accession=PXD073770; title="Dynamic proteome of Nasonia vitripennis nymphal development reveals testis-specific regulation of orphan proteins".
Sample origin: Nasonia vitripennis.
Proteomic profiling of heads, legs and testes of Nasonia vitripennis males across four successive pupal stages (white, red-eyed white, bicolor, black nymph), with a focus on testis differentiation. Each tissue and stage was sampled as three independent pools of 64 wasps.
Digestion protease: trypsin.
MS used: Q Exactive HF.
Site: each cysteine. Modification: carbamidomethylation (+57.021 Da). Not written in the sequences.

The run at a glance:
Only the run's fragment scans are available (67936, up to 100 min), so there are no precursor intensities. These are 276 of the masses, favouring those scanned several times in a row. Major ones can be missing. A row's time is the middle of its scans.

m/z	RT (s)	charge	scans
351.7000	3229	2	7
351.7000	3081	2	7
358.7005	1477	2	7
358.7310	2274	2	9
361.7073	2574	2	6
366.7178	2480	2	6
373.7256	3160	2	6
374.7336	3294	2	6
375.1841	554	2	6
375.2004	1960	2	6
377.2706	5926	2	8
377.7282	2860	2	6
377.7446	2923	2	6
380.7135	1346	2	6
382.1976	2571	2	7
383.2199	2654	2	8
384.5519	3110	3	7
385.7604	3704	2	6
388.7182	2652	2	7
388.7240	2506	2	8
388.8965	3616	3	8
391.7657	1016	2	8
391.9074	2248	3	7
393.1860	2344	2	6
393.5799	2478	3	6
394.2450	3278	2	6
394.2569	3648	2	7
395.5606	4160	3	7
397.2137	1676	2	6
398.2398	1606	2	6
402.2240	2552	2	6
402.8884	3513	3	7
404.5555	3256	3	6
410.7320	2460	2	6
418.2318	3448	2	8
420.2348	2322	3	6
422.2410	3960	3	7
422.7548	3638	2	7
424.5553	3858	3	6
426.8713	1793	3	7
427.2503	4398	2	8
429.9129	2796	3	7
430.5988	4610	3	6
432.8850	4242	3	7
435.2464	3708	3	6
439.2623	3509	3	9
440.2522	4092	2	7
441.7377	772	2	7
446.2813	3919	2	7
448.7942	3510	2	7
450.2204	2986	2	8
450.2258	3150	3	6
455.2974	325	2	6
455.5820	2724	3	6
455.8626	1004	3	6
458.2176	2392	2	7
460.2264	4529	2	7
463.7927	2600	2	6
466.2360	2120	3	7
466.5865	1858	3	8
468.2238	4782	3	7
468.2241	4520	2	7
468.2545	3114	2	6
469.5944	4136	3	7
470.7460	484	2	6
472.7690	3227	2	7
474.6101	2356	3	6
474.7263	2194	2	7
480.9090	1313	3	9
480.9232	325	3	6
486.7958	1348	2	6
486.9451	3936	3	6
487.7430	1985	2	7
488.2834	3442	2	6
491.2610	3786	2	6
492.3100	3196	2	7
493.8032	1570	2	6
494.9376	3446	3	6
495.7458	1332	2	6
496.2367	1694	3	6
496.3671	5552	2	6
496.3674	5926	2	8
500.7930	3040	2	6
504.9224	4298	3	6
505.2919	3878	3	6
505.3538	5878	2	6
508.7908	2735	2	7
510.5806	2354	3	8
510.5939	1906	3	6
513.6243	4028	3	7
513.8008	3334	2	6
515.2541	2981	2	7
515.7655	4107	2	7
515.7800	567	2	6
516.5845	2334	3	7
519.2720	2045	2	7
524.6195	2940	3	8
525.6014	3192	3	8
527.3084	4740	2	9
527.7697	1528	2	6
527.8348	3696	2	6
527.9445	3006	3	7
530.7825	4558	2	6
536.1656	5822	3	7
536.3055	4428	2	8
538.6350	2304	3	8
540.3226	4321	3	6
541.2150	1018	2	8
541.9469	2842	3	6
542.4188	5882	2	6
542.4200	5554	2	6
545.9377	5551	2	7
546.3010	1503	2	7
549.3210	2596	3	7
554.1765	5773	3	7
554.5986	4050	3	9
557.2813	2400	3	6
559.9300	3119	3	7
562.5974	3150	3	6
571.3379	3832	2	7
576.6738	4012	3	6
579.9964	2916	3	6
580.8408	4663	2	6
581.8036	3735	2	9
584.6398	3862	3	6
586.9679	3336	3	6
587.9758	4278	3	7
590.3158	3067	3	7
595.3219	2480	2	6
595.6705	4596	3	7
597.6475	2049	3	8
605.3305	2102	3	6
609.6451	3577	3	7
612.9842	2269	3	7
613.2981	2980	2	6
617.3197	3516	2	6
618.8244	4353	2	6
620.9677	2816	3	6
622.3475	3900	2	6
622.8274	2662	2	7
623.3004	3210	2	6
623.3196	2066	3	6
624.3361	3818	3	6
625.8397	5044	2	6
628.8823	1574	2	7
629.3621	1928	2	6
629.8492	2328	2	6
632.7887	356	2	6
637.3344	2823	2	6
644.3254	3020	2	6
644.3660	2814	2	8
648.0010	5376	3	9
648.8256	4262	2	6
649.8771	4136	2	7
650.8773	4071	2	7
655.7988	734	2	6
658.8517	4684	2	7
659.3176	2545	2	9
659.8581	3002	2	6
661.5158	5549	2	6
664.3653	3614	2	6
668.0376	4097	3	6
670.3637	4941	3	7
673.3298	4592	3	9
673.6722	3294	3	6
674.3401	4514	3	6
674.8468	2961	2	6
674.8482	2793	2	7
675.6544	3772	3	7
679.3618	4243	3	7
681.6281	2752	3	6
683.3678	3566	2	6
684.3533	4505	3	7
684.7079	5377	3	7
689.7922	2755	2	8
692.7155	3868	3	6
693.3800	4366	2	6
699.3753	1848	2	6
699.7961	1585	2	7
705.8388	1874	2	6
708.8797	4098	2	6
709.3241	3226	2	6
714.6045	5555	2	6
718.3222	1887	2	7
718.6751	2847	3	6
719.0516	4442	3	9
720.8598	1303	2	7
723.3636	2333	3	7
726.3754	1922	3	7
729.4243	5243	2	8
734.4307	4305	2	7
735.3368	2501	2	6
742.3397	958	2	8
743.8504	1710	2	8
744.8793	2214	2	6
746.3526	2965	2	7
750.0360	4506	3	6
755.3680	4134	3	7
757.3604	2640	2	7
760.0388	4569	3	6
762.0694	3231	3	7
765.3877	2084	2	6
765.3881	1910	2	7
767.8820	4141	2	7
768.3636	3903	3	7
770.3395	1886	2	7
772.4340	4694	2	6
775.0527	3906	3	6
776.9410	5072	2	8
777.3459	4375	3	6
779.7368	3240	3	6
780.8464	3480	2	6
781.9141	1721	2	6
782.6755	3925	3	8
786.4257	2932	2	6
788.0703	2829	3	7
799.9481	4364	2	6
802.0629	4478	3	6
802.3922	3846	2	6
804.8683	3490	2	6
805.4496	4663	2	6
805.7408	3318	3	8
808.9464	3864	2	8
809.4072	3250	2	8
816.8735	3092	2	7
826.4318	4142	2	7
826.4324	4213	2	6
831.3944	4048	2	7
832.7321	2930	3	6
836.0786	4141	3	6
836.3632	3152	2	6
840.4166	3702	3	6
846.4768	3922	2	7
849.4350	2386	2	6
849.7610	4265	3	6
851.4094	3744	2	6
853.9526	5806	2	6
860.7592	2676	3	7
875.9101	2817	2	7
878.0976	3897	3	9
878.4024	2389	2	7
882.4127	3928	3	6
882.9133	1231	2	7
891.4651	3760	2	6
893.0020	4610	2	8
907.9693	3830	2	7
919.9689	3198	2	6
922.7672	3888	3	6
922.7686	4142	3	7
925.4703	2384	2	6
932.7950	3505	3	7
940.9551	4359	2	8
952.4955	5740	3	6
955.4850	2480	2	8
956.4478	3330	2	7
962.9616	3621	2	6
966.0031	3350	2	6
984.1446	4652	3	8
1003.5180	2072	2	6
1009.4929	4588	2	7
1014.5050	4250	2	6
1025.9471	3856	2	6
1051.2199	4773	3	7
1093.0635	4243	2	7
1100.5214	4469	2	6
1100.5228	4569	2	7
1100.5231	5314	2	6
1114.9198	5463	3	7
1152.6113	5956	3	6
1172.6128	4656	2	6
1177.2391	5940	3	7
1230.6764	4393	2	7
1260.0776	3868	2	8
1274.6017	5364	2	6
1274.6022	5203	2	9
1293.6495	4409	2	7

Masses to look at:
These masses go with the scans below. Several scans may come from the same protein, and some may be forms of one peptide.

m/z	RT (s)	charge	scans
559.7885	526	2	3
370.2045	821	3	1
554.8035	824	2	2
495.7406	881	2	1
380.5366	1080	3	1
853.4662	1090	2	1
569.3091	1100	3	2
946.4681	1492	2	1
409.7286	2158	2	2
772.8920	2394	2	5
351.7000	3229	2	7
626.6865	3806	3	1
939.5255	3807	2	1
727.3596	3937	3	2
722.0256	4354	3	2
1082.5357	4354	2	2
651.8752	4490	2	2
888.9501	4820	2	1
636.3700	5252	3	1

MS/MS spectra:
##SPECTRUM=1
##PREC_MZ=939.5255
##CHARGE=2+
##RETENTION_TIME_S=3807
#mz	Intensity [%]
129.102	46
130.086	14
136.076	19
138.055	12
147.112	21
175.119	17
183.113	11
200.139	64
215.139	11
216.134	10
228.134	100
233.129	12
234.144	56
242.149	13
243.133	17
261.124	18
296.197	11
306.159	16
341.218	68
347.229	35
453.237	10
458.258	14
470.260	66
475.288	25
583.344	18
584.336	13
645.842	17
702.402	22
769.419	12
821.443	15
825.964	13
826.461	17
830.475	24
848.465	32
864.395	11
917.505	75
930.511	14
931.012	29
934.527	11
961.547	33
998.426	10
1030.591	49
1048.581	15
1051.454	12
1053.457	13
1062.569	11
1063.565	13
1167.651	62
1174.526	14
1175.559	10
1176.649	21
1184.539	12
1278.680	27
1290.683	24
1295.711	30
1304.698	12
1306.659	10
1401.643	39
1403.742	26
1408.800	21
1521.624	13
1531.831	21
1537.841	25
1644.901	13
Ions assigned: {"y1 +K": 147.112, "y2 +S": 234.144, "y3 +I": 347.229, "y4 +Q": 475.288, "y8": 830.475, "y9 +S": 917.505, "y10 +L": 1030.591, "y11 +H": 1167.651, "y11^2": 584.336, "y12 +Q": 1295.711, "y13 +I": 1408.800, "y14 +E": 1537.841, "y14^2": 769.419, "y15^2 +I": 825.964, "b2 +NL": 228.134, "b3 +I": 341.218, "b4 +E": 470.260, "b5 +I": 583.344, "b7 +QH": 848.465, "b8 +L": 961.547, "b9 +S": 1048.581, "b11 +GA": 1176.649, "b12 +N": 1290.683, "b12^2": 645.842, "b14 +IQ": 1531.831, "b15 +I": 1644.901, "y1-H2O": 129.102, "y1-NH3": 130.086, "y2-H2O": 216.134, "y4-NH3": 458.258, "y12-NH3": 1278.680, "b4-NH3": 453.237, "a2": 200.139, "parent-H2O^2": 930.511, "parent-NH3^2": 931.012, "int IE-CO": 215.139, "int IQ": 242.149, "int IE": 243.133, "y15^2 13C": 826.461}
Putative peptide: NLIEIQHLSGANIQISK
Chance of being right: 99%
Not ruled out: n/a

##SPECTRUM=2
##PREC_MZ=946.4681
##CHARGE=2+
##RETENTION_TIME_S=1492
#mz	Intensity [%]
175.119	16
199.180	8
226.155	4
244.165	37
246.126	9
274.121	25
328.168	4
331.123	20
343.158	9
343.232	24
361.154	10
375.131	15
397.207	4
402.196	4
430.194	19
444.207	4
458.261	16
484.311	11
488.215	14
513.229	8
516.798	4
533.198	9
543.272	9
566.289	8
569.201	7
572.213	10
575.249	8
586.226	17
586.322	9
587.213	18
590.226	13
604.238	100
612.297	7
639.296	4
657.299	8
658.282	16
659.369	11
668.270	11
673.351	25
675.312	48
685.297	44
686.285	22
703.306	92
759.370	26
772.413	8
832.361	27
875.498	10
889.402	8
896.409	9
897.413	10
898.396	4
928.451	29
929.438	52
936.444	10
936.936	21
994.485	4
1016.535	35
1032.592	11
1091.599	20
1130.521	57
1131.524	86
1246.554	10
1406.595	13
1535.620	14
Ions assigned: -
Putative peptide: no peptide assigned

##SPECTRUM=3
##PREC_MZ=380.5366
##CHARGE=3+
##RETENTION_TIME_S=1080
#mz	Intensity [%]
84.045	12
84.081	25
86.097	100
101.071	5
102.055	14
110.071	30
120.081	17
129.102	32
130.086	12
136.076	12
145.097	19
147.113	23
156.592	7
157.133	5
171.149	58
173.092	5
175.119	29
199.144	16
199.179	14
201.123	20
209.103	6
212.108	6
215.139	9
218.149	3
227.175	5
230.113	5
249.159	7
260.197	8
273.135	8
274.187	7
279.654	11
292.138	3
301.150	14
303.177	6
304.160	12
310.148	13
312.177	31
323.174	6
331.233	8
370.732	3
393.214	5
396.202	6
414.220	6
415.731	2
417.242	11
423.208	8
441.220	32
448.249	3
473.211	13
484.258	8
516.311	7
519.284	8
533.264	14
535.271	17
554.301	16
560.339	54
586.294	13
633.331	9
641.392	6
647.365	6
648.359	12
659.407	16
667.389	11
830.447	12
Ions assigned: {"y1 +R": 175.119, "y2 +H": 312.177, "y2^2": 156.592, "y3 +E": 441.220, "y4 +I": 554.301, "y5 +L": 667.389, "y6 +Y": 830.447, "y6^2": 415.731, "y7^2 +H": 484.258, "y7^3": 323.174, "b2 +TA": 173.092, "b3 +H": 310.148, "b4 +Y": 473.211, "b5 +L": 586.294, "y3-H2O": 423.208, "y3-H2O^2": 212.108, "b3-H2O": 292.138, "a2": 145.097, "int LI-CO": 199.179, "int AH": 209.103, "int LI": 227.175, "int YLIE": 519.284, "imm E-H2O": 84.045, "imm L/I": 86.097, "imm E": 102.055, "imm H": 110.071, "imm Y": 136.076}
Putative peptide: TAHYLIEHR
Chance of being right: 99%
Not ruled out: n/a

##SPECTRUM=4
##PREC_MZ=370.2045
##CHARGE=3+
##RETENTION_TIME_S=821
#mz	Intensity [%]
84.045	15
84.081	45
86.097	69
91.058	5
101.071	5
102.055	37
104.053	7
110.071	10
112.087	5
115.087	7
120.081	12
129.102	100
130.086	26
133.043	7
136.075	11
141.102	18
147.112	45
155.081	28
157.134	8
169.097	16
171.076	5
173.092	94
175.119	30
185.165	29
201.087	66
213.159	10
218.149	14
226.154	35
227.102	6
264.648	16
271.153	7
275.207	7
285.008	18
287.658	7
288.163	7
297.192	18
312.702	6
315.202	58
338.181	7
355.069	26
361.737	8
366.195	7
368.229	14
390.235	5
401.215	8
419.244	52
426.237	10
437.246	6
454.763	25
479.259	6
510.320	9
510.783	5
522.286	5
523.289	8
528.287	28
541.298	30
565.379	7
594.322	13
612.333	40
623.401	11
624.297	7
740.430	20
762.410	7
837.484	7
Ions assigned: {"y1 +K": 147.112, "y2 +A": 218.149, "y3 +P": 315.202, "y5 +PE": 541.298, "y5^2": 271.153, "y6 +A": 612.333, "y7 +K": 740.430, "y8 +P": 837.484, "y8^2": 419.244, "y9^2 +A": 454.763, "b2 +AE": 201.087, "y1-H2O": 129.102, "y1-NH3": 130.086, "y3-H2O": 297.192, "y4-H2O": 426.237, "y5-H2O": 523.289, "y6-H2O": 594.322, "b5-H2O": 479.259, "a2": 173.092, "int AP-CO": 141.102, "int AP": 169.097, "int PK": 226.154, "int PE": 227.102, "int APKA": 368.229, "imm E-H2O": 84.045, "imm K-NH3": 84.081, "imm E": 102.055}
Putative peptide: AEAPKAPEPAK
Chance of being right: 99%
Not ruled out: n/a

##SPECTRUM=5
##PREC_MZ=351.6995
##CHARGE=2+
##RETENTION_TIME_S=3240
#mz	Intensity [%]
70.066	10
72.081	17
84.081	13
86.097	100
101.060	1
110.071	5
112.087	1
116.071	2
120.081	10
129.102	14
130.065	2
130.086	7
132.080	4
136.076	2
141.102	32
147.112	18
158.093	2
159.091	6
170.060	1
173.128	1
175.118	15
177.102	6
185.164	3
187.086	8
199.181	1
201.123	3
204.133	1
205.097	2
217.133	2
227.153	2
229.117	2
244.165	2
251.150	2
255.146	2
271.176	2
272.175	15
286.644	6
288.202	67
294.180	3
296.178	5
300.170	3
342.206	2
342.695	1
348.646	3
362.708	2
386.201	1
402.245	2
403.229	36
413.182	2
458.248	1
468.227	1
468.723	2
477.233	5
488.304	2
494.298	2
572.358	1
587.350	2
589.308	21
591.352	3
Ions assigned: -
Putative peptide: no peptide assigned

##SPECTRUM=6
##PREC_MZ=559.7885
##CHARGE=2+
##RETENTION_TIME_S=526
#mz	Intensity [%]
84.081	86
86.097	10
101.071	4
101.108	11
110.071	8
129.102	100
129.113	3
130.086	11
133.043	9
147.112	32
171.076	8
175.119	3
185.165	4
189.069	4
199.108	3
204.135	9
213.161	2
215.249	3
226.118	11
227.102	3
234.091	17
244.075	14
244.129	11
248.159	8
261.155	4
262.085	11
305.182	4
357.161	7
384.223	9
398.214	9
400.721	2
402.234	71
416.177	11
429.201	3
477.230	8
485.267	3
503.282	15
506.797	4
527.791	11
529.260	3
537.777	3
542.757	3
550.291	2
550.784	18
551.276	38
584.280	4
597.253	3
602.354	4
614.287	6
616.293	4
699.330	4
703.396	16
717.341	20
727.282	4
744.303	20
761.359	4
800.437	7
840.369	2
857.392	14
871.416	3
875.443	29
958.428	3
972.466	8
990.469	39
Ions assigned: {"y1 +K": 147.112, "y2 +T": 248.159, "y3 +G": 305.182, "y4 +P": 402.234, "y5 +T": 503.282, "y6 +V": 602.354, "y7 +T": 703.396, "y9 +GD": 875.443, "y10 +D": 990.469, "b2 +KD": 244.129, "b4 +GD": 416.177, "b6 +TV": 616.293, "b7 +T": 717.341, "b9 +PG": 871.416, "b10 +T": 972.466, "y1-H2O": 129.102, "y1-NH3": 130.086, "y4-H2O": 384.223, "y5-H2O": 485.267, "b2-H2O": 226.118, "b2-NH3": 227.102, "b7-H2O": 699.330, "a1": 101.108, "parent-H2O^2": 550.784, "parent-NH3^2": 551.276, "int TP": 199.108, "imm K-NH3": 84.081}
Putative peptide: KDGDTVTPGTK
Chance of being right: 99%
Not ruled out: n/a

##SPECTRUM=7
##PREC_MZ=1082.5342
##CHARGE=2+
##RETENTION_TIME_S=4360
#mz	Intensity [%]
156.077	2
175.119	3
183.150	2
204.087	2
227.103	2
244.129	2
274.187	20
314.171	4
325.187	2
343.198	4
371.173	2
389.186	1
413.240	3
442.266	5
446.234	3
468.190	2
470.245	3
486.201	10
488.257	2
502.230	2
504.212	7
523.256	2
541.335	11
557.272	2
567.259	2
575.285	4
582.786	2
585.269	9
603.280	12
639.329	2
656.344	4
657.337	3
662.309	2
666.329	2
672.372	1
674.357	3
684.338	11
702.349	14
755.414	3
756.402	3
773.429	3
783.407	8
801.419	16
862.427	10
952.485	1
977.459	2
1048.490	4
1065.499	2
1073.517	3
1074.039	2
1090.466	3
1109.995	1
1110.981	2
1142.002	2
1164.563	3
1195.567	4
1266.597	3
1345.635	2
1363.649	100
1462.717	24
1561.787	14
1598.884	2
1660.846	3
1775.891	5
Ions assigned: {"y1 +R": 175.119, "y2 +V": 274.187, "y4 +GD": 446.234, "y6 +SE": 662.309, "y8 +SI": 862.427, "y9 +D": 977.459, "y10 +A": 1048.490, "y11 +F": 1195.567, "y12 +A": 1266.597, "y13 +P": 1363.649, "y14 +V": 1462.717, "y15 +V": 1561.787, "y16 +V": 1660.846, "y17 +D": 1775.891, "y18^2 +K": 952.485, "b3 +EMK": 389.186, "b4 +D": 504.212, "b5 +V": 603.280, "b6 +V": 702.349, "b7 +V": 801.419, "y5-H2O": 557.272, "y13-H2O": 1345.635, "b3-H2O": 371.173, "b4-H2O": 486.201, "b5-H2O": 585.269, "b6-H2O": 684.338, "b7-H2O": 783.407, "a5": 575.285, "a6": 674.357, "int KD": 244.129, "int DVV": 314.171, "int KDV": 343.198, "int DVVV": 413.240, "int KDVV": 442.266, "int PAFAD": 502.230}
Putative peptide: EMKDVVVPAFADSISEGDVR
Chance of being right: 99%
Not ruled out: n/a

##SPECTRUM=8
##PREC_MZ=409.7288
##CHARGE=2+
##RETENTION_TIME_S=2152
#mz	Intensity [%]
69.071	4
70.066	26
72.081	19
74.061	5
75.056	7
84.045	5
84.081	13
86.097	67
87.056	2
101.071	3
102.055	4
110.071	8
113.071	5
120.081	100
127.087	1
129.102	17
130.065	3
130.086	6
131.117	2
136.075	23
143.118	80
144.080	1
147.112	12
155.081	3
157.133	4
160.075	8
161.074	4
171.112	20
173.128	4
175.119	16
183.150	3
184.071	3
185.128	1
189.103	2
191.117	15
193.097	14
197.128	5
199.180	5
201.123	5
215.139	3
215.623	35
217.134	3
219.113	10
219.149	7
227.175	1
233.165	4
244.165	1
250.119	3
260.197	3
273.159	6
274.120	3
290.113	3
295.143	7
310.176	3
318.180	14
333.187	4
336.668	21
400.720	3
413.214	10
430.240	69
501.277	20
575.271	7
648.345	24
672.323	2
Ions assigned: {"y1 +R": 175.119, "y3 +GT": 333.187, "y4 +P": 430.240, "y4^2": 215.623, "y5 +A": 501.277, "y6 +F": 648.345, "b2 +GI": 171.112, "b3 +F": 318.180, "y4-NH3": 413.214, "a2": 143.118, "parent-H2O^2": 400.720, "int PG-CO": 127.087, "int PG": 155.081, "int FA-CO": 191.117, "int FA": 219.113, "imm P": 70.066, "imm T": 74.061, "imm L/I": 86.097, "imm F": 120.081}
Putative peptide: GIFAPGTR
Chance of being right: 99%
Not ruled out: n/a

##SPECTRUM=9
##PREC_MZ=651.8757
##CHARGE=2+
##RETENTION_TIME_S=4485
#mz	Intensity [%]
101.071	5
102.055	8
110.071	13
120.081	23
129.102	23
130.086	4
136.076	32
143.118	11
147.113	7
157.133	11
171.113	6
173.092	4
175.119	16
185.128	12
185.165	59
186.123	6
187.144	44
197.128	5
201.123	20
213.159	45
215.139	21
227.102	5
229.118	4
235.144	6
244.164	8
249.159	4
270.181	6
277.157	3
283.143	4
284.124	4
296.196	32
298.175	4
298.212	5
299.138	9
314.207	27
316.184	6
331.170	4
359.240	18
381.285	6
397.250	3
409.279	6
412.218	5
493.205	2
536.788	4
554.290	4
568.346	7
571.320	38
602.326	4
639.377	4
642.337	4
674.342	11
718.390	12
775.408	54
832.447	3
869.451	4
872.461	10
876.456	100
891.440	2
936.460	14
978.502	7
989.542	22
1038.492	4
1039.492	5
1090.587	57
Ions assigned: {"y1 +R": 175.119, "y3 +AI": 359.240, "y5 +PD": 571.320, "y6 +F": 718.390, "y7 +G": 775.408, "y8 +T": 876.456, "y9 +I": 989.542, "y10 +T": 1090.587, "b2 +IV": 213.159, "b3 +T": 314.207, "y5-NH3": 554.290, "y10-H2O^2": 536.788, "b3-H2O": 296.196, "b4-H2O": 409.279, "a2": 185.165, "int AI-CO": 157.133, "int AI": 185.128, "int TI-CO": 187.144, "int TI-H2O": 197.128, "int VT": 201.123, "int TI": 215.139, "int PDA": 284.124, "int TIT-H2O": 298.175, "int TIT": 316.184, "imm F": 120.081}
Putative peptide: IVTITGFPDAIR
Chance of being right: 99%
Not ruled out: n/a

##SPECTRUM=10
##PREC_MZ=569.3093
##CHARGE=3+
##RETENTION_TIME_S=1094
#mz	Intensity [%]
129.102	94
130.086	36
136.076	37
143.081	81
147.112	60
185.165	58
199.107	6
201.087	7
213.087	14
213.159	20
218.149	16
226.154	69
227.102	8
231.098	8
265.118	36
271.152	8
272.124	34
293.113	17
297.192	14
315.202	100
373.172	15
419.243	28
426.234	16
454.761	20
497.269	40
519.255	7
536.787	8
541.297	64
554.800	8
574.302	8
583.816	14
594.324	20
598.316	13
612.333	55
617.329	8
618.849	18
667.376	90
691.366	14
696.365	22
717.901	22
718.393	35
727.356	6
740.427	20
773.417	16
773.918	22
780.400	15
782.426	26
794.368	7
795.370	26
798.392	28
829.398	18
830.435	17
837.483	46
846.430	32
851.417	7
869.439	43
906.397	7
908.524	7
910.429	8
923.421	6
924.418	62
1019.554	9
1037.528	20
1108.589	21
Against scan 4, the neutral mass is about 597.31 Da heavier. Recurring here: that scan's y3, y5, y5^2, y6, y7, y8, y8^2 and y9^2. Shifted by that mass: scan 4's b2 to 798.392 (b8 here).
Ions assigned: {"y1 +K": 147.112, "y2 +A": 218.149, "y3 +P": 315.202, "y5 +PE": 541.297, "y5^2": 271.152, "y6 +A": 612.333, "y7 +K": 740.427, "y8 +P": 837.483, "y8^2": 419.243, "y9 +A": 908.524, "y9^2": 454.761, "y11 +AE": 1108.589, "y11^2": 554.800, "y12^2 +K": 618.849, "y13^2 +P": 667.376, "y14^2 +T": 717.901, "y15^2 +E": 782.426, "b2 +AA": 143.081, "b3 +E": 272.124, "b4 +T": 373.172, "b6 +PK": 598.316, "b8 +AE": 798.392, "b9 +A": 869.439, "b14^2": 696.365, "b16^2 +PA": 780.400, "y1-H2O": 129.102, "y1-NH3": 130.086, "y3-H2O": 297.192, "y4-H2O": 426.234, "y6-H2O": 594.324, "y10-H2O": 1019.554, "y15-H2O^2": 773.417, "y15-NH3^2": 773.918, "b9-H2O": 851.417, "b12-H2O^2": 574.302, "int TP": 199.107, "int AE": 201.087, "int ET-H2O": 213.087, "int PK": 226.154, "int PE": 227.102, "int ET": 231.098, "int PKAEA": 497.269}
Putative peptide: AAETPKAEAPKAPEPAK
Chance of being right: 99%
Not ruled out: n/a

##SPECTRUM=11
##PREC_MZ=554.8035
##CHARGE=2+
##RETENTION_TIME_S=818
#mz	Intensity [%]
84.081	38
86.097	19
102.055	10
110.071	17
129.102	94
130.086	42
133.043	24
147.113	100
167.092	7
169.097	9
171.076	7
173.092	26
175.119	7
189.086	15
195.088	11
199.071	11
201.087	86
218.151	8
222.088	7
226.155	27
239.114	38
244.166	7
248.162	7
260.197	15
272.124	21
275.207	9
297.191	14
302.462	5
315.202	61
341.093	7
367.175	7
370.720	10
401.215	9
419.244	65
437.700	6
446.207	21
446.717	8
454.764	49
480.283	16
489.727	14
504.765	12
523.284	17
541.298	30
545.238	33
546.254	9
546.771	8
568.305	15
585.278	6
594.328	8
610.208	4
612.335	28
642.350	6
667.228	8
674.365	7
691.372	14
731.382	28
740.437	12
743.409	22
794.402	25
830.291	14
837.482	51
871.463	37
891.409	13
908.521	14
The same neutral mass as scan 4, at another charge and at about the same time. The peaks in common include scan 4's y2, y3, y5, y6, y7, y8, y8^2 and y9^2.
Ions assigned: {"y1 +K": 147.113, "y2 +A": 218.151, "y3 +P": 315.202, "y5 +PE": 541.298, "y6 +A": 612.335, "y7 +K": 740.437, "y7^2": 370.720, "y8 +P": 837.482, "y8^2": 419.244, "y9 +A": 908.521, "y9^2": 454.764, "b2 +AE": 201.087, "b3 +A": 272.124, "b6 +PKA": 568.305, "b8 +PE": 794.402, "y1-H2O": 129.102, "y1-NH3": 130.086, "y3-H2O": 297.191, "y5-H2O": 523.284, "y6-H2O": 594.328, "a2": 173.092, "int AP": 169.097, "int PK": 226.155, "imm K-NH3": 84.081, "imm E": 102.055}
Putative peptide: AEAPKAPEPAK
Chance of being right: 99%
Not ruled out: n/a
Likely interfering peptide: THQTQLPER (2+, m/z 555.29): y1 175.119, b2 239.114, b3 367.175, y3 401.215, y6 743.409, y7 871.463

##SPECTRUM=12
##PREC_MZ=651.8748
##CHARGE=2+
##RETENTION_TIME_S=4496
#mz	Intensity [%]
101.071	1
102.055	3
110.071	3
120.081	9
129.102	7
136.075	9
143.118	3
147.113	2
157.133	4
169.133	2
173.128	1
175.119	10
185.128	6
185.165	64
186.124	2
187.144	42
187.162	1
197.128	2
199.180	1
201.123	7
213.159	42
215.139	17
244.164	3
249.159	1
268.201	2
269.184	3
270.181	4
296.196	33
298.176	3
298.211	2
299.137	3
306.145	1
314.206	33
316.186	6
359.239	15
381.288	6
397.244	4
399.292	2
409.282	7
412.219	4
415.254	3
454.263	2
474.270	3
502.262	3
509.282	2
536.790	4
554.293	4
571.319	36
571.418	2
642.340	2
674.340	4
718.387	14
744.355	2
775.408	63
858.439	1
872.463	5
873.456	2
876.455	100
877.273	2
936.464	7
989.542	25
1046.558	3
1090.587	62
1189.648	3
Same precursor as scan 9 and at about the same time. The peaks in common include that scan's y1, y3, y5, y6, y7, y8, y9 and y10.
Ions assigned: {"y1 +R": 175.119, "y3 +AI": 359.239, "y4 +D": 474.270, "y5 +P": 571.319, "y6 +F": 718.387, "y7 +G": 775.408, "y8 +T": 876.455, "y9 +I": 989.542, "y10 +T": 1090.587, "y11 +V": 1189.648, "b2 +IV": 213.159, "b3 +T": 314.206, "y5-NH3": 554.293, "y8-H2O": 858.439, "y10-H2O^2": 536.790, "b3-H2O": 296.196, "b4-H2O": 409.282, "a2": 185.165, "int AI-CO": 157.133, "int VT-CO": 173.128, "int AI": 185.128, "int TI-CO": 187.144, "int TI-H2O": 197.128, "int VT": 201.123, "int TI": 215.139, "int TIT-H2O": 298.176, "int TGF": 306.145, "int TIT": 316.186, "int VTIT": 415.254, "imm F": 120.081}
Putative peptide: IVTITGFPDAIR
Chance of being right: 99%
Not ruled out: n/a

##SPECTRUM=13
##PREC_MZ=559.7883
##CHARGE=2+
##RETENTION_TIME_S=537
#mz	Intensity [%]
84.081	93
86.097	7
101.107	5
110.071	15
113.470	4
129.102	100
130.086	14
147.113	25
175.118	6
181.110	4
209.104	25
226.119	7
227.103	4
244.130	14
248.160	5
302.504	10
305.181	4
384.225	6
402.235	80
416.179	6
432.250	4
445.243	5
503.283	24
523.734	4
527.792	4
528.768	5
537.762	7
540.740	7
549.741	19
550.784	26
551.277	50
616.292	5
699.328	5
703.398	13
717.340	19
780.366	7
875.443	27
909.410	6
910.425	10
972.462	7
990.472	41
The same precursor as scan 6 and at about the same time. Shared peaks include that scan's y1, y2, y3, y4, y5, y7, y9 and y10.
Ions assigned: {"y1 +K": 147.113, "y2 +T": 248.160, "y3 +G": 305.181, "y4 +P": 402.235, "y5 +T": 503.283, "y7 +TV": 703.398, "y9 +GD": 875.443, "y10 +D": 990.472, "b2 +KD": 244.130, "b4 +GD": 416.179, "b6 +TV": 616.292, "b7 +T": 717.340, "b10 +PGT": 972.462, "y1-H2O": 129.102, "y1-NH3": 130.086, "y4-H2O": 384.225, "b2-H2O": 226.119, "b2-NH3": 227.103, "b7-H2O": 699.328, "a1": 101.107, "parent-H2O^2": 550.784, "parent-NH3^2": 551.277, "imm K-NH3": 84.081}
Putative peptide: KDGDTVTPGTK
Chance of being right: 99%
Not ruled out: n/a

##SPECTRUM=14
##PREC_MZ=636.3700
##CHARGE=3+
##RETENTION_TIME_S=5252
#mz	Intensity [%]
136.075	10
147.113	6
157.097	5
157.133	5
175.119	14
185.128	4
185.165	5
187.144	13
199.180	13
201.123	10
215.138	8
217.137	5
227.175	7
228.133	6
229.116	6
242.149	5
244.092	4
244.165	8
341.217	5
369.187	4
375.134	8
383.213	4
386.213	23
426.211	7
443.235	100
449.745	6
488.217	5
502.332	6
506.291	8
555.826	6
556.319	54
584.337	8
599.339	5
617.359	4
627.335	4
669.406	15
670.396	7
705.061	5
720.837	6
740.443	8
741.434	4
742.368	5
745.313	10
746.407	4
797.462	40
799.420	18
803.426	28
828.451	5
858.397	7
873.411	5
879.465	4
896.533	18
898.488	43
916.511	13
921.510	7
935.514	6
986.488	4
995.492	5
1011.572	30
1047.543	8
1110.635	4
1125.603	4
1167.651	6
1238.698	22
Ions assigned: {"y1 +R": 175.119, "y4 +PGG": 386.213, "y5 +G": 443.235, "y6 +L": 556.319, "y7 +I": 669.406, "y8 +A": 740.443, "y9 +G": 797.462, "y10 +V": 896.533, "b5": 599.339, "b7 +AE": 799.420, "b8 +V": 898.488, "b8^2": 449.745, "b9 +I": 1011.572, "b9^2": 506.291, "b10 +V": 1110.635, "b10^2": 555.826, "b11 +G": 1167.651, "b11^2": 584.337, "b12 +A": 1238.698, "y4-NH3": 369.187, "y5-NH3": 426.211, "int VG": 157.097, "int IA-CO": 157.133, "int IA": 185.128, "int IL-CO": 199.180, "int DI-CO": 201.123, "int IL": 227.175, "int VGA": 228.133, "int DI": 229.116, "int GAI": 242.149, "int IVGA": 341.217}
Putative peptide: KDIEIAEVIVGAILGPGGR
Chance of being right: 99%
Not ruled out: n/a

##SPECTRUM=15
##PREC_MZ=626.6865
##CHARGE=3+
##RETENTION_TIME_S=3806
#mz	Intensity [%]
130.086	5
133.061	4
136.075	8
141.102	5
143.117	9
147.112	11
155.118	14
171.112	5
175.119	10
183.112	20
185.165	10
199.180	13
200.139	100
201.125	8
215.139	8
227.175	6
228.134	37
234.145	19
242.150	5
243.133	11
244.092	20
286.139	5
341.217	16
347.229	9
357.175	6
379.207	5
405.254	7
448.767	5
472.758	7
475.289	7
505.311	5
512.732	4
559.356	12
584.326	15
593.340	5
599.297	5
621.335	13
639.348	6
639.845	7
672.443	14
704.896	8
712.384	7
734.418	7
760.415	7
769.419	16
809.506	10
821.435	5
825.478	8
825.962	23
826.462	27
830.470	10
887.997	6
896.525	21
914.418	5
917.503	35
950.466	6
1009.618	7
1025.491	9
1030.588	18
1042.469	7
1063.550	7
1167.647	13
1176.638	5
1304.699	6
The same neutral mass as scan 1, in a different charge state and at about the same time. The peaks in common include scan 1's y4, y8, y9, y10, y11, y11^2, y14^2 and y15^2.
Ions assigned: {"y1 +K": 147.112, "y2 +S": 234.145, "y3 +I": 347.229, "y4 +Q": 475.289, "y8": 830.470, "y9 +S": 917.503, "y10 +L": 1030.588, "y11 +H": 1167.647, "y11^2": 584.326, "y13^2 +IQ": 704.896, "y14^2 +E": 769.419, "y15^2 +I": 825.962, "b2 +NL": 228.134, "b3 +I": 341.217, "b11": 1176.638, "y1-NH3": 130.086, "y12-H2O^2": 639.348, "y12-NH3^2": 639.845, "y14-H2O^2": 760.415, "b8-NH3^2": 472.758, "a2": 200.139, "int LS-H2O": 183.112, "int LI-CO": 199.180, "int LS": 201.125, "int IE-CO": 215.139, "int LI": 227.175, "int IQ": 242.150, "int IE": 243.133, "int IQH": 379.207, "y15^2 13C": 826.462}
Putative peptide: NLIEIQHLSGANIQISK
Chance of being right: 99%
Not ruled out: n/a

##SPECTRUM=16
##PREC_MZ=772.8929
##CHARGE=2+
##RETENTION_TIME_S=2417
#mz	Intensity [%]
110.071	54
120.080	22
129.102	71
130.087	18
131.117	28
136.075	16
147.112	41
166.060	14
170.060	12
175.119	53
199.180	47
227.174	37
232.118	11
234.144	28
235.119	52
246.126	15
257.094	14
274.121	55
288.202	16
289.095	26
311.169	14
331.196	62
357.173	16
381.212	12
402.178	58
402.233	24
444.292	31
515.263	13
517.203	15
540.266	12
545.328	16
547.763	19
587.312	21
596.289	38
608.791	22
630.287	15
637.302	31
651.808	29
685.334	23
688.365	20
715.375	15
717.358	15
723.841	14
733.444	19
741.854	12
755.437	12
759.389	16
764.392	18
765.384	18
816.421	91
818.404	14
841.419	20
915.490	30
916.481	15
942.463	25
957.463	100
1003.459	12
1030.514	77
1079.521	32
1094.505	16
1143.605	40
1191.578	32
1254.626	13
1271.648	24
Ions assigned: {"y1 +K": 147.112, "y2 +S": 234.144, "y3 +P": 331.196, "y4 +A": 402.233, "y7 +GGA": 587.312, "y8 +T": 688.365, "y9 +A": 759.389, "y10 +G": 816.421, "y11 +V": 915.490, "y12 +D": 1030.514, "y13 +I": 1143.605, "y14 +Q": 1271.648, "b2 +LC": 274.121, "b3 +Q": 402.178, "b4 +I": 515.263, "b5 +D": 630.287, "y1-H2O": 129.102, "y1-NH3": 130.087, "y14-NH3": 1254.626, "a2": 246.126, "int QID": 357.173, "int CQID": 517.203}
Putative peptide: LCQIDVGATGGAAPSK
Chance of being right: 99%
Not ruled out: n/a

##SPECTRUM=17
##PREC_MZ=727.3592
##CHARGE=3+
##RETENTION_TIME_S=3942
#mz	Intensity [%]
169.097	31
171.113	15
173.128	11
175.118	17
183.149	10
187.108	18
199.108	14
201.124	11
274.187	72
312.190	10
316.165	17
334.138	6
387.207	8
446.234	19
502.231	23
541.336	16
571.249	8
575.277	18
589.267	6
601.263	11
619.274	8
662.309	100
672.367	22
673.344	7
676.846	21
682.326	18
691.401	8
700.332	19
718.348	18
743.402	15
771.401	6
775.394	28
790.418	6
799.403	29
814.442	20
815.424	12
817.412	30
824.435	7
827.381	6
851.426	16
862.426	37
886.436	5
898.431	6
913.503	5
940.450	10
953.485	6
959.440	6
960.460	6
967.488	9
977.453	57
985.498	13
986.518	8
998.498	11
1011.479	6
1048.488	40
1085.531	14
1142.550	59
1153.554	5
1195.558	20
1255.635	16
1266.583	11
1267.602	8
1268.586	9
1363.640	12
Against scan 7, this peptide measures about 16.00 Da heavier. The peaks in common include that scan's y4, y6, y8, y9, y10, y11, y12 and y13. Moved by the same mass: that scan's b5 to 619.274, b6 to 718.348, b7 to 817.412.
Ions assigned: {"y1 +R": 175.118, "y2 +V": 274.187, "y4 +GD": 446.234, "y5 +E": 575.277, "y6 +S": 662.309, "y7 +I": 775.394, "y8 +S": 862.426, "y9 +D": 977.453, "y10 +A": 1048.488, "y11 +F": 1195.558, "y12 +A": 1266.583, "y13 +P": 1363.640, "y13^2": 682.326, "b5": 619.274, "b6 +V": 718.348, "b7 +V": 817.412, "b9 +PA": 985.498, "y9-H2O": 959.440, "b5-H2O": 601.263, "b6-H2O": 700.332, "b7-H2O": 799.403, "b9-H2O": 967.488, "int PA": 169.097, "int SI-CO": 173.128, "int SI": 201.124, "int PAF": 316.165, "int FAD": 334.138, "int PAFAD": 502.231}
Putative peptide: EM(ox)KDVVVPAFADSISEGDVR
Chance of being right: 99%
Not ruled out: n/a

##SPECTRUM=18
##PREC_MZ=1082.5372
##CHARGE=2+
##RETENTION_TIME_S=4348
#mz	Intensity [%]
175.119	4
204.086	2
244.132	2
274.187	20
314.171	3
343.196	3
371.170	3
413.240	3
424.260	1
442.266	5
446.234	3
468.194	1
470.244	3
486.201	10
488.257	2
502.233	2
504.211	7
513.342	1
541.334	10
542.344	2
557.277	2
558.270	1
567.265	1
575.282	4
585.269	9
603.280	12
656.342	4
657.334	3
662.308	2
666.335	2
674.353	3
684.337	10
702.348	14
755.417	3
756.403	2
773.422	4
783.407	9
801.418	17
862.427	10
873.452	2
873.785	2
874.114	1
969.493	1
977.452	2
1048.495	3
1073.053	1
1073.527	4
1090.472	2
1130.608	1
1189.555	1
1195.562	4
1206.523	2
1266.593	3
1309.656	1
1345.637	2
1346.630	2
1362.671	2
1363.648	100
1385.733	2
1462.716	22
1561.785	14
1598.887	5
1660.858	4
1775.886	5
Same precursor as scan 7 and at about the same time. The peaks in common include that scan's y9, y10, y11, y12, y13, y14, y15 and y16.
Ions assigned: {"y1 +R": 175.119, "y2 +V": 274.187, "y4 +GD": 446.234, "y5 +E": 575.282, "y6 +S": 662.308, "y8 +SI": 862.427, "y9 +D": 977.452, "y10 +A": 1048.495, "y11 +F": 1195.562, "y12 +A": 1266.593, "y13 +P": 1363.648, "y14 +V": 1462.716, "y15 +V": 1561.785, "y16 +V": 1660.858, "b4": 504.211, "b5 +V": 603.280, "b6 +V": 702.348, "b7 +V": 801.418, "y13-H2O": 1345.637, "y13-NH3": 1346.630, "b3-H2O": 371.170, "b4-H2O": 486.201, "b5-H2O": 585.269, "b6-H2O": 684.337, "b7-H2O": 783.407, "a6": 674.353, "a7": 773.422, "parent-H2O^2": 1073.527, "int DVV": 314.171, "int KDV": 343.196, "int DVVV": 413.240, "int KDVV": 442.266, "int PAFAD": 502.233}
Putative peptide: EMKDVVVPAFADSISEGDVR
Chance of being right: 99%
Not ruled out: n/a

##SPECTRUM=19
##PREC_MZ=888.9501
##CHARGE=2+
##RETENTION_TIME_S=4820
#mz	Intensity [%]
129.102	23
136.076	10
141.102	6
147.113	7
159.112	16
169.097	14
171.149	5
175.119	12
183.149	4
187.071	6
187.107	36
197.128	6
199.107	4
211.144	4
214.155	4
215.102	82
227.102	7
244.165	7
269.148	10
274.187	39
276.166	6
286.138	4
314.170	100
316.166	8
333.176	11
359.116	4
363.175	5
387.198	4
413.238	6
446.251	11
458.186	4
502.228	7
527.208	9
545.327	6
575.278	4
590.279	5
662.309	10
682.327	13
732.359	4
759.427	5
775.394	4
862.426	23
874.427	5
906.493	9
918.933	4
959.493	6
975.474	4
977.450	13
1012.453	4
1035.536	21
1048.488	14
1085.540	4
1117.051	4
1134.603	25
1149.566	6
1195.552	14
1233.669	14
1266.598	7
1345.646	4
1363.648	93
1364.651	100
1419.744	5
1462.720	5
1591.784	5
Ions assigned: {"y1 +R": 175.119, "y2 +V": 274.187, "y5 +EGD": 575.278, "y6 +S": 662.309, "y7 +I": 775.394, "y8 +S": 862.426, "y9 +D": 977.450, "y10 +A": 1048.488, "y11 +F": 1195.552, "y12 +A": 1266.598, "y13 +P": 1363.648, "y13^2": 682.327, "y14 +V": 1462.720, "b2 +DV": 215.102, "b3 +V": 314.170, "b4 +V": 413.238, "y13-H2O": 1345.646, "a2": 187.107, "int PA-CO": 141.102, "int PA": 169.097, "int AD": 187.071, "int VP": 197.128, "int PAF": 316.166, "int PAFAD": 502.228, "y13 13C": 1364.651}
Putative peptide: DVVVPAFADSISEGDVR at M+1
Chance of being right: 99%
Not ruled out: n/a

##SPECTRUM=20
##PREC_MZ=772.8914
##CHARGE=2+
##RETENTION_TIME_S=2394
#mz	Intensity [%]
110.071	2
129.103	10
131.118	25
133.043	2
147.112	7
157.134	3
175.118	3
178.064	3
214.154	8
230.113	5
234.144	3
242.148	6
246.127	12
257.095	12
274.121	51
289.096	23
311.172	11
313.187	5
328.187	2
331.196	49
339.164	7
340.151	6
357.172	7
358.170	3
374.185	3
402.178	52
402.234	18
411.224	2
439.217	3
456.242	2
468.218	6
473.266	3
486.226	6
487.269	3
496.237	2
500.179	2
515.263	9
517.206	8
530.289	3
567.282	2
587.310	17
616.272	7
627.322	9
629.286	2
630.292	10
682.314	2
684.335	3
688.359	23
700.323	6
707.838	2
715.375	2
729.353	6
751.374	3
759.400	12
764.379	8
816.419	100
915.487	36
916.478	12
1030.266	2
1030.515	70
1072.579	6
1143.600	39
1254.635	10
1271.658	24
The same precursor as scan 16 and at about the same time. Recurring here: scan 16's y7, y8, y9, y10, y11, y12, y13 and y14.
Ions assigned: {"y1 +K": 147.112, "y2 +S": 234.144, "y3 +P": 331.196, "y4 +A": 402.234, "y5 +A": 473.266, "y6 +G": 530.289, "y7 +G": 587.310, "y8 +T": 688.359, "y9 +A": 759.400, "y10 +G": 816.419, "y11 +V": 915.487, "y12 +D": 1030.515, "y13 +I": 1143.600, "y14 +Q": 1271.658, "b2 +LC": 274.121, "b3 +Q": 402.178, "b4 +I": 515.263, "b5 +D": 630.292, "b6 +V": 729.353, "y1-H2O": 129.103, "y3-H2O": 313.187, "y5-NH3": 456.242, "y14-NH3": 1254.635, "y14-H2O^2": 627.322, "y15-NH3^2": 707.838, "a2": 246.127, "a3": 374.185, "a4": 487.269, "parent-NH3^2": 764.379, "int QI-CO": 214.154, "int GAT": 230.113, "int QI": 242.148, "int CQ": 289.096, "int IDV": 328.187, "int CQID": 517.206, "imm C(cam)": 133.043}
Putative peptide: LCQIDVGATGGAAPSK
Chance of being right: 99%
Not ruled out: n/a

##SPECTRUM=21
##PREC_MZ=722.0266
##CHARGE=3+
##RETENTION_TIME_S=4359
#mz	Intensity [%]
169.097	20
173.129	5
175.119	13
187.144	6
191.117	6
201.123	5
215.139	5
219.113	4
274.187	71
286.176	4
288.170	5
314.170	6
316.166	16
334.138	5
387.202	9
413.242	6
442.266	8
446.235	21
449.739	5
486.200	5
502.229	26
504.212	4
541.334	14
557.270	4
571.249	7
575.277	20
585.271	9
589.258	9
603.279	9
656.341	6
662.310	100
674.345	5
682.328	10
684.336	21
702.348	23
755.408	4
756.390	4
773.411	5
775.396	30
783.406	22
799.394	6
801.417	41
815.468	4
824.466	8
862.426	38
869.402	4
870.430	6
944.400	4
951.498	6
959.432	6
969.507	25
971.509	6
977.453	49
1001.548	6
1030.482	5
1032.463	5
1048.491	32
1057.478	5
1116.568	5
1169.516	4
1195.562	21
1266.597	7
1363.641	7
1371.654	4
Same neutral mass as scan 18, at another charge and at about the same time. Recurring here: scan 18's y5, y6, y8, y9, y10, y11, y12 and y13.
Ions assigned: {"y1 +R": 175.119, "y2 +V": 274.187, "y4 +GD": 446.235, "y5 +E": 575.277, "y6 +S": 662.310, "y7 +I": 775.396, "y8 +S": 862.426, "y9 +D": 977.453, "y10 +A": 1048.491, "y11 +F": 1195.562, "y12 +A": 1266.597, "y13 +P": 1363.641, "y13^2": 682.328, "b4": 504.212, "b5 +V": 603.279, "b6 +V": 702.348, "b7 +V": 801.417, "b8^2 +P": 449.739, "b9 +A": 969.507, "b10 +F": 1116.568, "y5-H2O": 557.270, "y10-H2O": 1030.482, "b4-H2O": 486.200, "b5-H2O": 585.271, "b6-H2O": 684.336, "b7-H2O": 783.406, "b9-H2O": 951.498, "b13-H2O": 1371.654, "int PA": 169.097, "int SI-CO": 173.129, "int AF-CO": 191.117, "int SI": 201.123, "int AF": 219.113, "int DVV": 314.170, "int PAF": 316.166, "int FAD": 334.138, "int PAFA": 387.202, "int DVVV": 413.242, "int KDVV": 442.266, "int PAFAD": 502.229, "int PAFADS": 589.258}
Putative peptide: EMKDVVVPAFADSISEGDVR
Chance of being right: 99%
Not ruled out: n/a

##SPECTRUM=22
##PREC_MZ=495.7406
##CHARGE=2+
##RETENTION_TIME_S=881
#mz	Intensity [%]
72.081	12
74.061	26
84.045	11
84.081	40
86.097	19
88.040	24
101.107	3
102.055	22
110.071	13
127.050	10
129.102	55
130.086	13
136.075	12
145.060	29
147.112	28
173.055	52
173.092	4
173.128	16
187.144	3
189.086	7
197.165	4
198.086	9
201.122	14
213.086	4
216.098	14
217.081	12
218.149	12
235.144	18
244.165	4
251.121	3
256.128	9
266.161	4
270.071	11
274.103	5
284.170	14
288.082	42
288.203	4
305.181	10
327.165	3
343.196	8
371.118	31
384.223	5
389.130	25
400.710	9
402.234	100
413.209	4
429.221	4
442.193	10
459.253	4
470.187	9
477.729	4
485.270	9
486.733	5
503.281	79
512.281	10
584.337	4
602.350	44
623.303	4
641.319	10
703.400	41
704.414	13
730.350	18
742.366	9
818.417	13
Relative to scan 13, this peptide measures about 128.10 Da lighter. Shared peaks include that scan's y1, y3, y4, y5 and y7. Shifted by that mass: that scan's b4 to 288.082 (b3 here).
Ions assigned: {"y1 +K": 147.112, "y3 +GT": 305.181, "y4 +P": 402.234, "y5 +T": 503.281, "y6 +V": 602.350, "y7 +T": 703.400, "y8 +D": 818.417, "b2 +DG": 173.055, "b3 +D": 288.082, "b4 +T": 389.130, "y1-H2O": 129.102, "y1-NH3": 130.086, "y4-H2O": 384.223, "y5-H2O": 485.270, "y6-H2O": 584.337, "y7-H2O^2": 343.196, "y8-H2O^2": 400.710, "y9-H2O^2": 429.221, "b3-H2O": 270.071, "b4-H2O": 371.118, "b5-H2O": 470.187, "a1": 88.040, "a2": 145.060, "parent-H2O^2": 486.733, "int TV-CO": 173.128, "int DT-CO": 189.086, "int TV": 201.122, "int DT": 217.081, "int TPG": 256.128, "int GDT": 274.103, "imm V": 72.081, "imm T": 74.061, "imm K-NH3": 84.081, "imm K": 101.107}
Putative peptide: DGDTVTPGTK
Chance of being right: 99%
Not ruled out: n/a

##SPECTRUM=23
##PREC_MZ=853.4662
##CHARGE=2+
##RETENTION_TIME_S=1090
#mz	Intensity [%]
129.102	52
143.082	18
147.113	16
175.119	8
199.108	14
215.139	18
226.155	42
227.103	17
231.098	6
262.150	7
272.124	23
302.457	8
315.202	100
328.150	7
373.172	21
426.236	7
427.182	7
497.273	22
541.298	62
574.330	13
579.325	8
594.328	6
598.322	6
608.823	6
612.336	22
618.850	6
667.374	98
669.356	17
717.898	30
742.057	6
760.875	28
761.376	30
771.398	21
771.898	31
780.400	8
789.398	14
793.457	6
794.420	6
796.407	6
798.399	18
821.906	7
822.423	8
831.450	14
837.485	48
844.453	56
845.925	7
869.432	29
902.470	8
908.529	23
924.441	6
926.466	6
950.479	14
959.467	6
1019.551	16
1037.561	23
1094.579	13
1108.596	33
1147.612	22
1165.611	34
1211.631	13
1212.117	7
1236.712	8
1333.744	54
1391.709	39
Same neutral mass as scan 10, at another charge and at about the same time. The peaks in common include that scan's y5, y6, y8, y9, y11, y12^2, y13^2 and y14^2.
Ions assigned: {"y1 +K": 147.113, "y3 +PA": 315.202, "y5 +PE": 541.298, "y6 +A": 612.336, "y8 +PK": 837.485, "y9 +A": 908.529, "y10 +E": 1037.561, "y11 +A": 1108.596, "y12 +K": 1236.712, "y12^2": 618.850, "y13 +P": 1333.744, "y13^2": 667.374, "y14^2 +T": 717.898, "b2 +AA": 143.082, "b3 +E": 272.124, "b4 +T": 373.172, "b6 +PK": 598.322, "b7 +A": 669.356, "b8 +E": 798.399, "b9 +A": 869.432, "b11 +PK": 1094.579, "b12 +A": 1165.611, "b14 +PE": 1391.709, "b16^2 +PA": 780.400, "y1-H2O": 129.102, "y4-H2O": 426.236, "y6-H2O": 594.328, "y10-H2O": 1019.551, "b12-H2O": 1147.612, "b16-H2O^2": 771.398, "b16-NH3^2": 771.898, "parent-H2O^2": 844.453, "int TP": 199.108, "int PK": 226.155, "int PE": 227.103, "int ET": 231.098, "int ETP": 328.150, "int PKAEA": 497.273}
Putative peptide: AAETPKAEAPKAPEPAK
Chance of being right: 90%
Not ruled out: n/a

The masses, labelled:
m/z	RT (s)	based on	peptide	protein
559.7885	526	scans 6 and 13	KDGDTVTPGTK	Dihydrolipoyllysine-residue succinyltransferase component of 2-oxoglutarate dehydrogenase complex, mitochondrial (A0A7M7G6E5)
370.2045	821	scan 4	AEAPKAPEPAK	Dihydrolipoyllysine-residue succinyltransferase component of 2-oxoglutarate dehydrogenase complex, mitochondrial (A0A7M7G6E5)
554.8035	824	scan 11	AEAPKAPEPAK	Dihydrolipoyllysine-residue succinyltransferase component of 2-oxoglutarate dehydrogenase complex, mitochondrial (A0A7M7G6E5)
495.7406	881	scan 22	DGDTVTPGTK	Dihydrolipoyllysine-residue succinyltransferase component of 2-oxoglutarate dehydrogenase complex, mitochondrial (A0A7M7G6E5)
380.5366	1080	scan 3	TAHYLIEHR	K Homology domain-containing protein (A0A7M7HCV5)
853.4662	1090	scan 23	AAETPKAEAPKAPEPAK	Dihydrolipoyllysine-residue succinyltransferase component of 2-oxoglutarate dehydrogenase complex, mitochondrial (A0A7M7G6E5)
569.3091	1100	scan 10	AAETPKAEAPKAPEPAK	Dihydrolipoyllysine-residue succinyltransferase component of 2-oxoglutarate dehydrogenase complex, mitochondrial (A0A7M7G6E5)
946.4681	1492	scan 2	not assigned	-
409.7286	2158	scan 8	GIFAPGTR	K Homology domain-containing protein (A0A7M7HCV5)
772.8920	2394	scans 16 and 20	LCQIDVGATGGAAPSK	Dihydrolipoyllysine-residue succinyltransferase component of 2-oxoglutarate dehydrogenase complex, mitochondrial (A0A7M7G6E5)
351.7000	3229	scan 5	not assigned	-
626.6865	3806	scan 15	NLIEIQHLSGANIQISK	K Homology domain-containing protein (A0A7M7HCV5)
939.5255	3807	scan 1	NLIEIQHLSGANIQISK	K Homology domain-containing protein (A0A7M7HCV5)
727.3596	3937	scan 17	EM(ox)KDVVVPAFADSISEGDVR	Dihydrolipoyllysine-residue succinyltransferase component of 2-oxoglutarate dehydrogenase complex, mitochondrial (A0A7M7G6E5)
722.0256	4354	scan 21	EMKDVVVPAFADSISEGDVR	Dihydrolipoyllysine-residue succinyltransferase component of 2-oxoglutarate dehydrogenase complex, mitochondrial (A0A7M7G6E5)
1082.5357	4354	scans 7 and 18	EMKDVVVPAFADSISEGDVR	Dihydrolipoyllysine-residue succinyltransferase component of 2-oxoglutarate dehydrogenase complex, mitochondrial (A0A7M7G6E5)
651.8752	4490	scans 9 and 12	IVTITGFPDAIR	K Homology domain-containing protein (A0A7M7HCV5)
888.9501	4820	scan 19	DVVVPAFADSISEGDVR at M+1	Dihydrolipoyllysine-residue succinyltransferase component of 2-oxoglutarate dehydrogenase complex, mitochondrial (A0A7M7G6E5)
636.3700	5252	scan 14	KDIEIAEVIVGAILGPGGR	K Homology domain-containing protein (A0A7M7HCV5)

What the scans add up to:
- Scans 1, 3, 8, 9, 12, 14 and 15: 5 peptides of K Homology domain-containing protein (A0A7M7HCV5). These scans cover residues 446-481, 483-490 and 493-513 of its 532 residues.
- Scans 4, 6, 7, 10, 11, 13, 16, 17, 18, 19, 20, 21, 22 and 23: 7 peptides of Dihydrolipoyllysine-residue succinyltransferase component of 2-oxoglutarate dehydrogenase complex, mitochondrial (100120735, A0A7M7G6E5). These scans cover residues 77-96 and 137-180 of its 483 residues.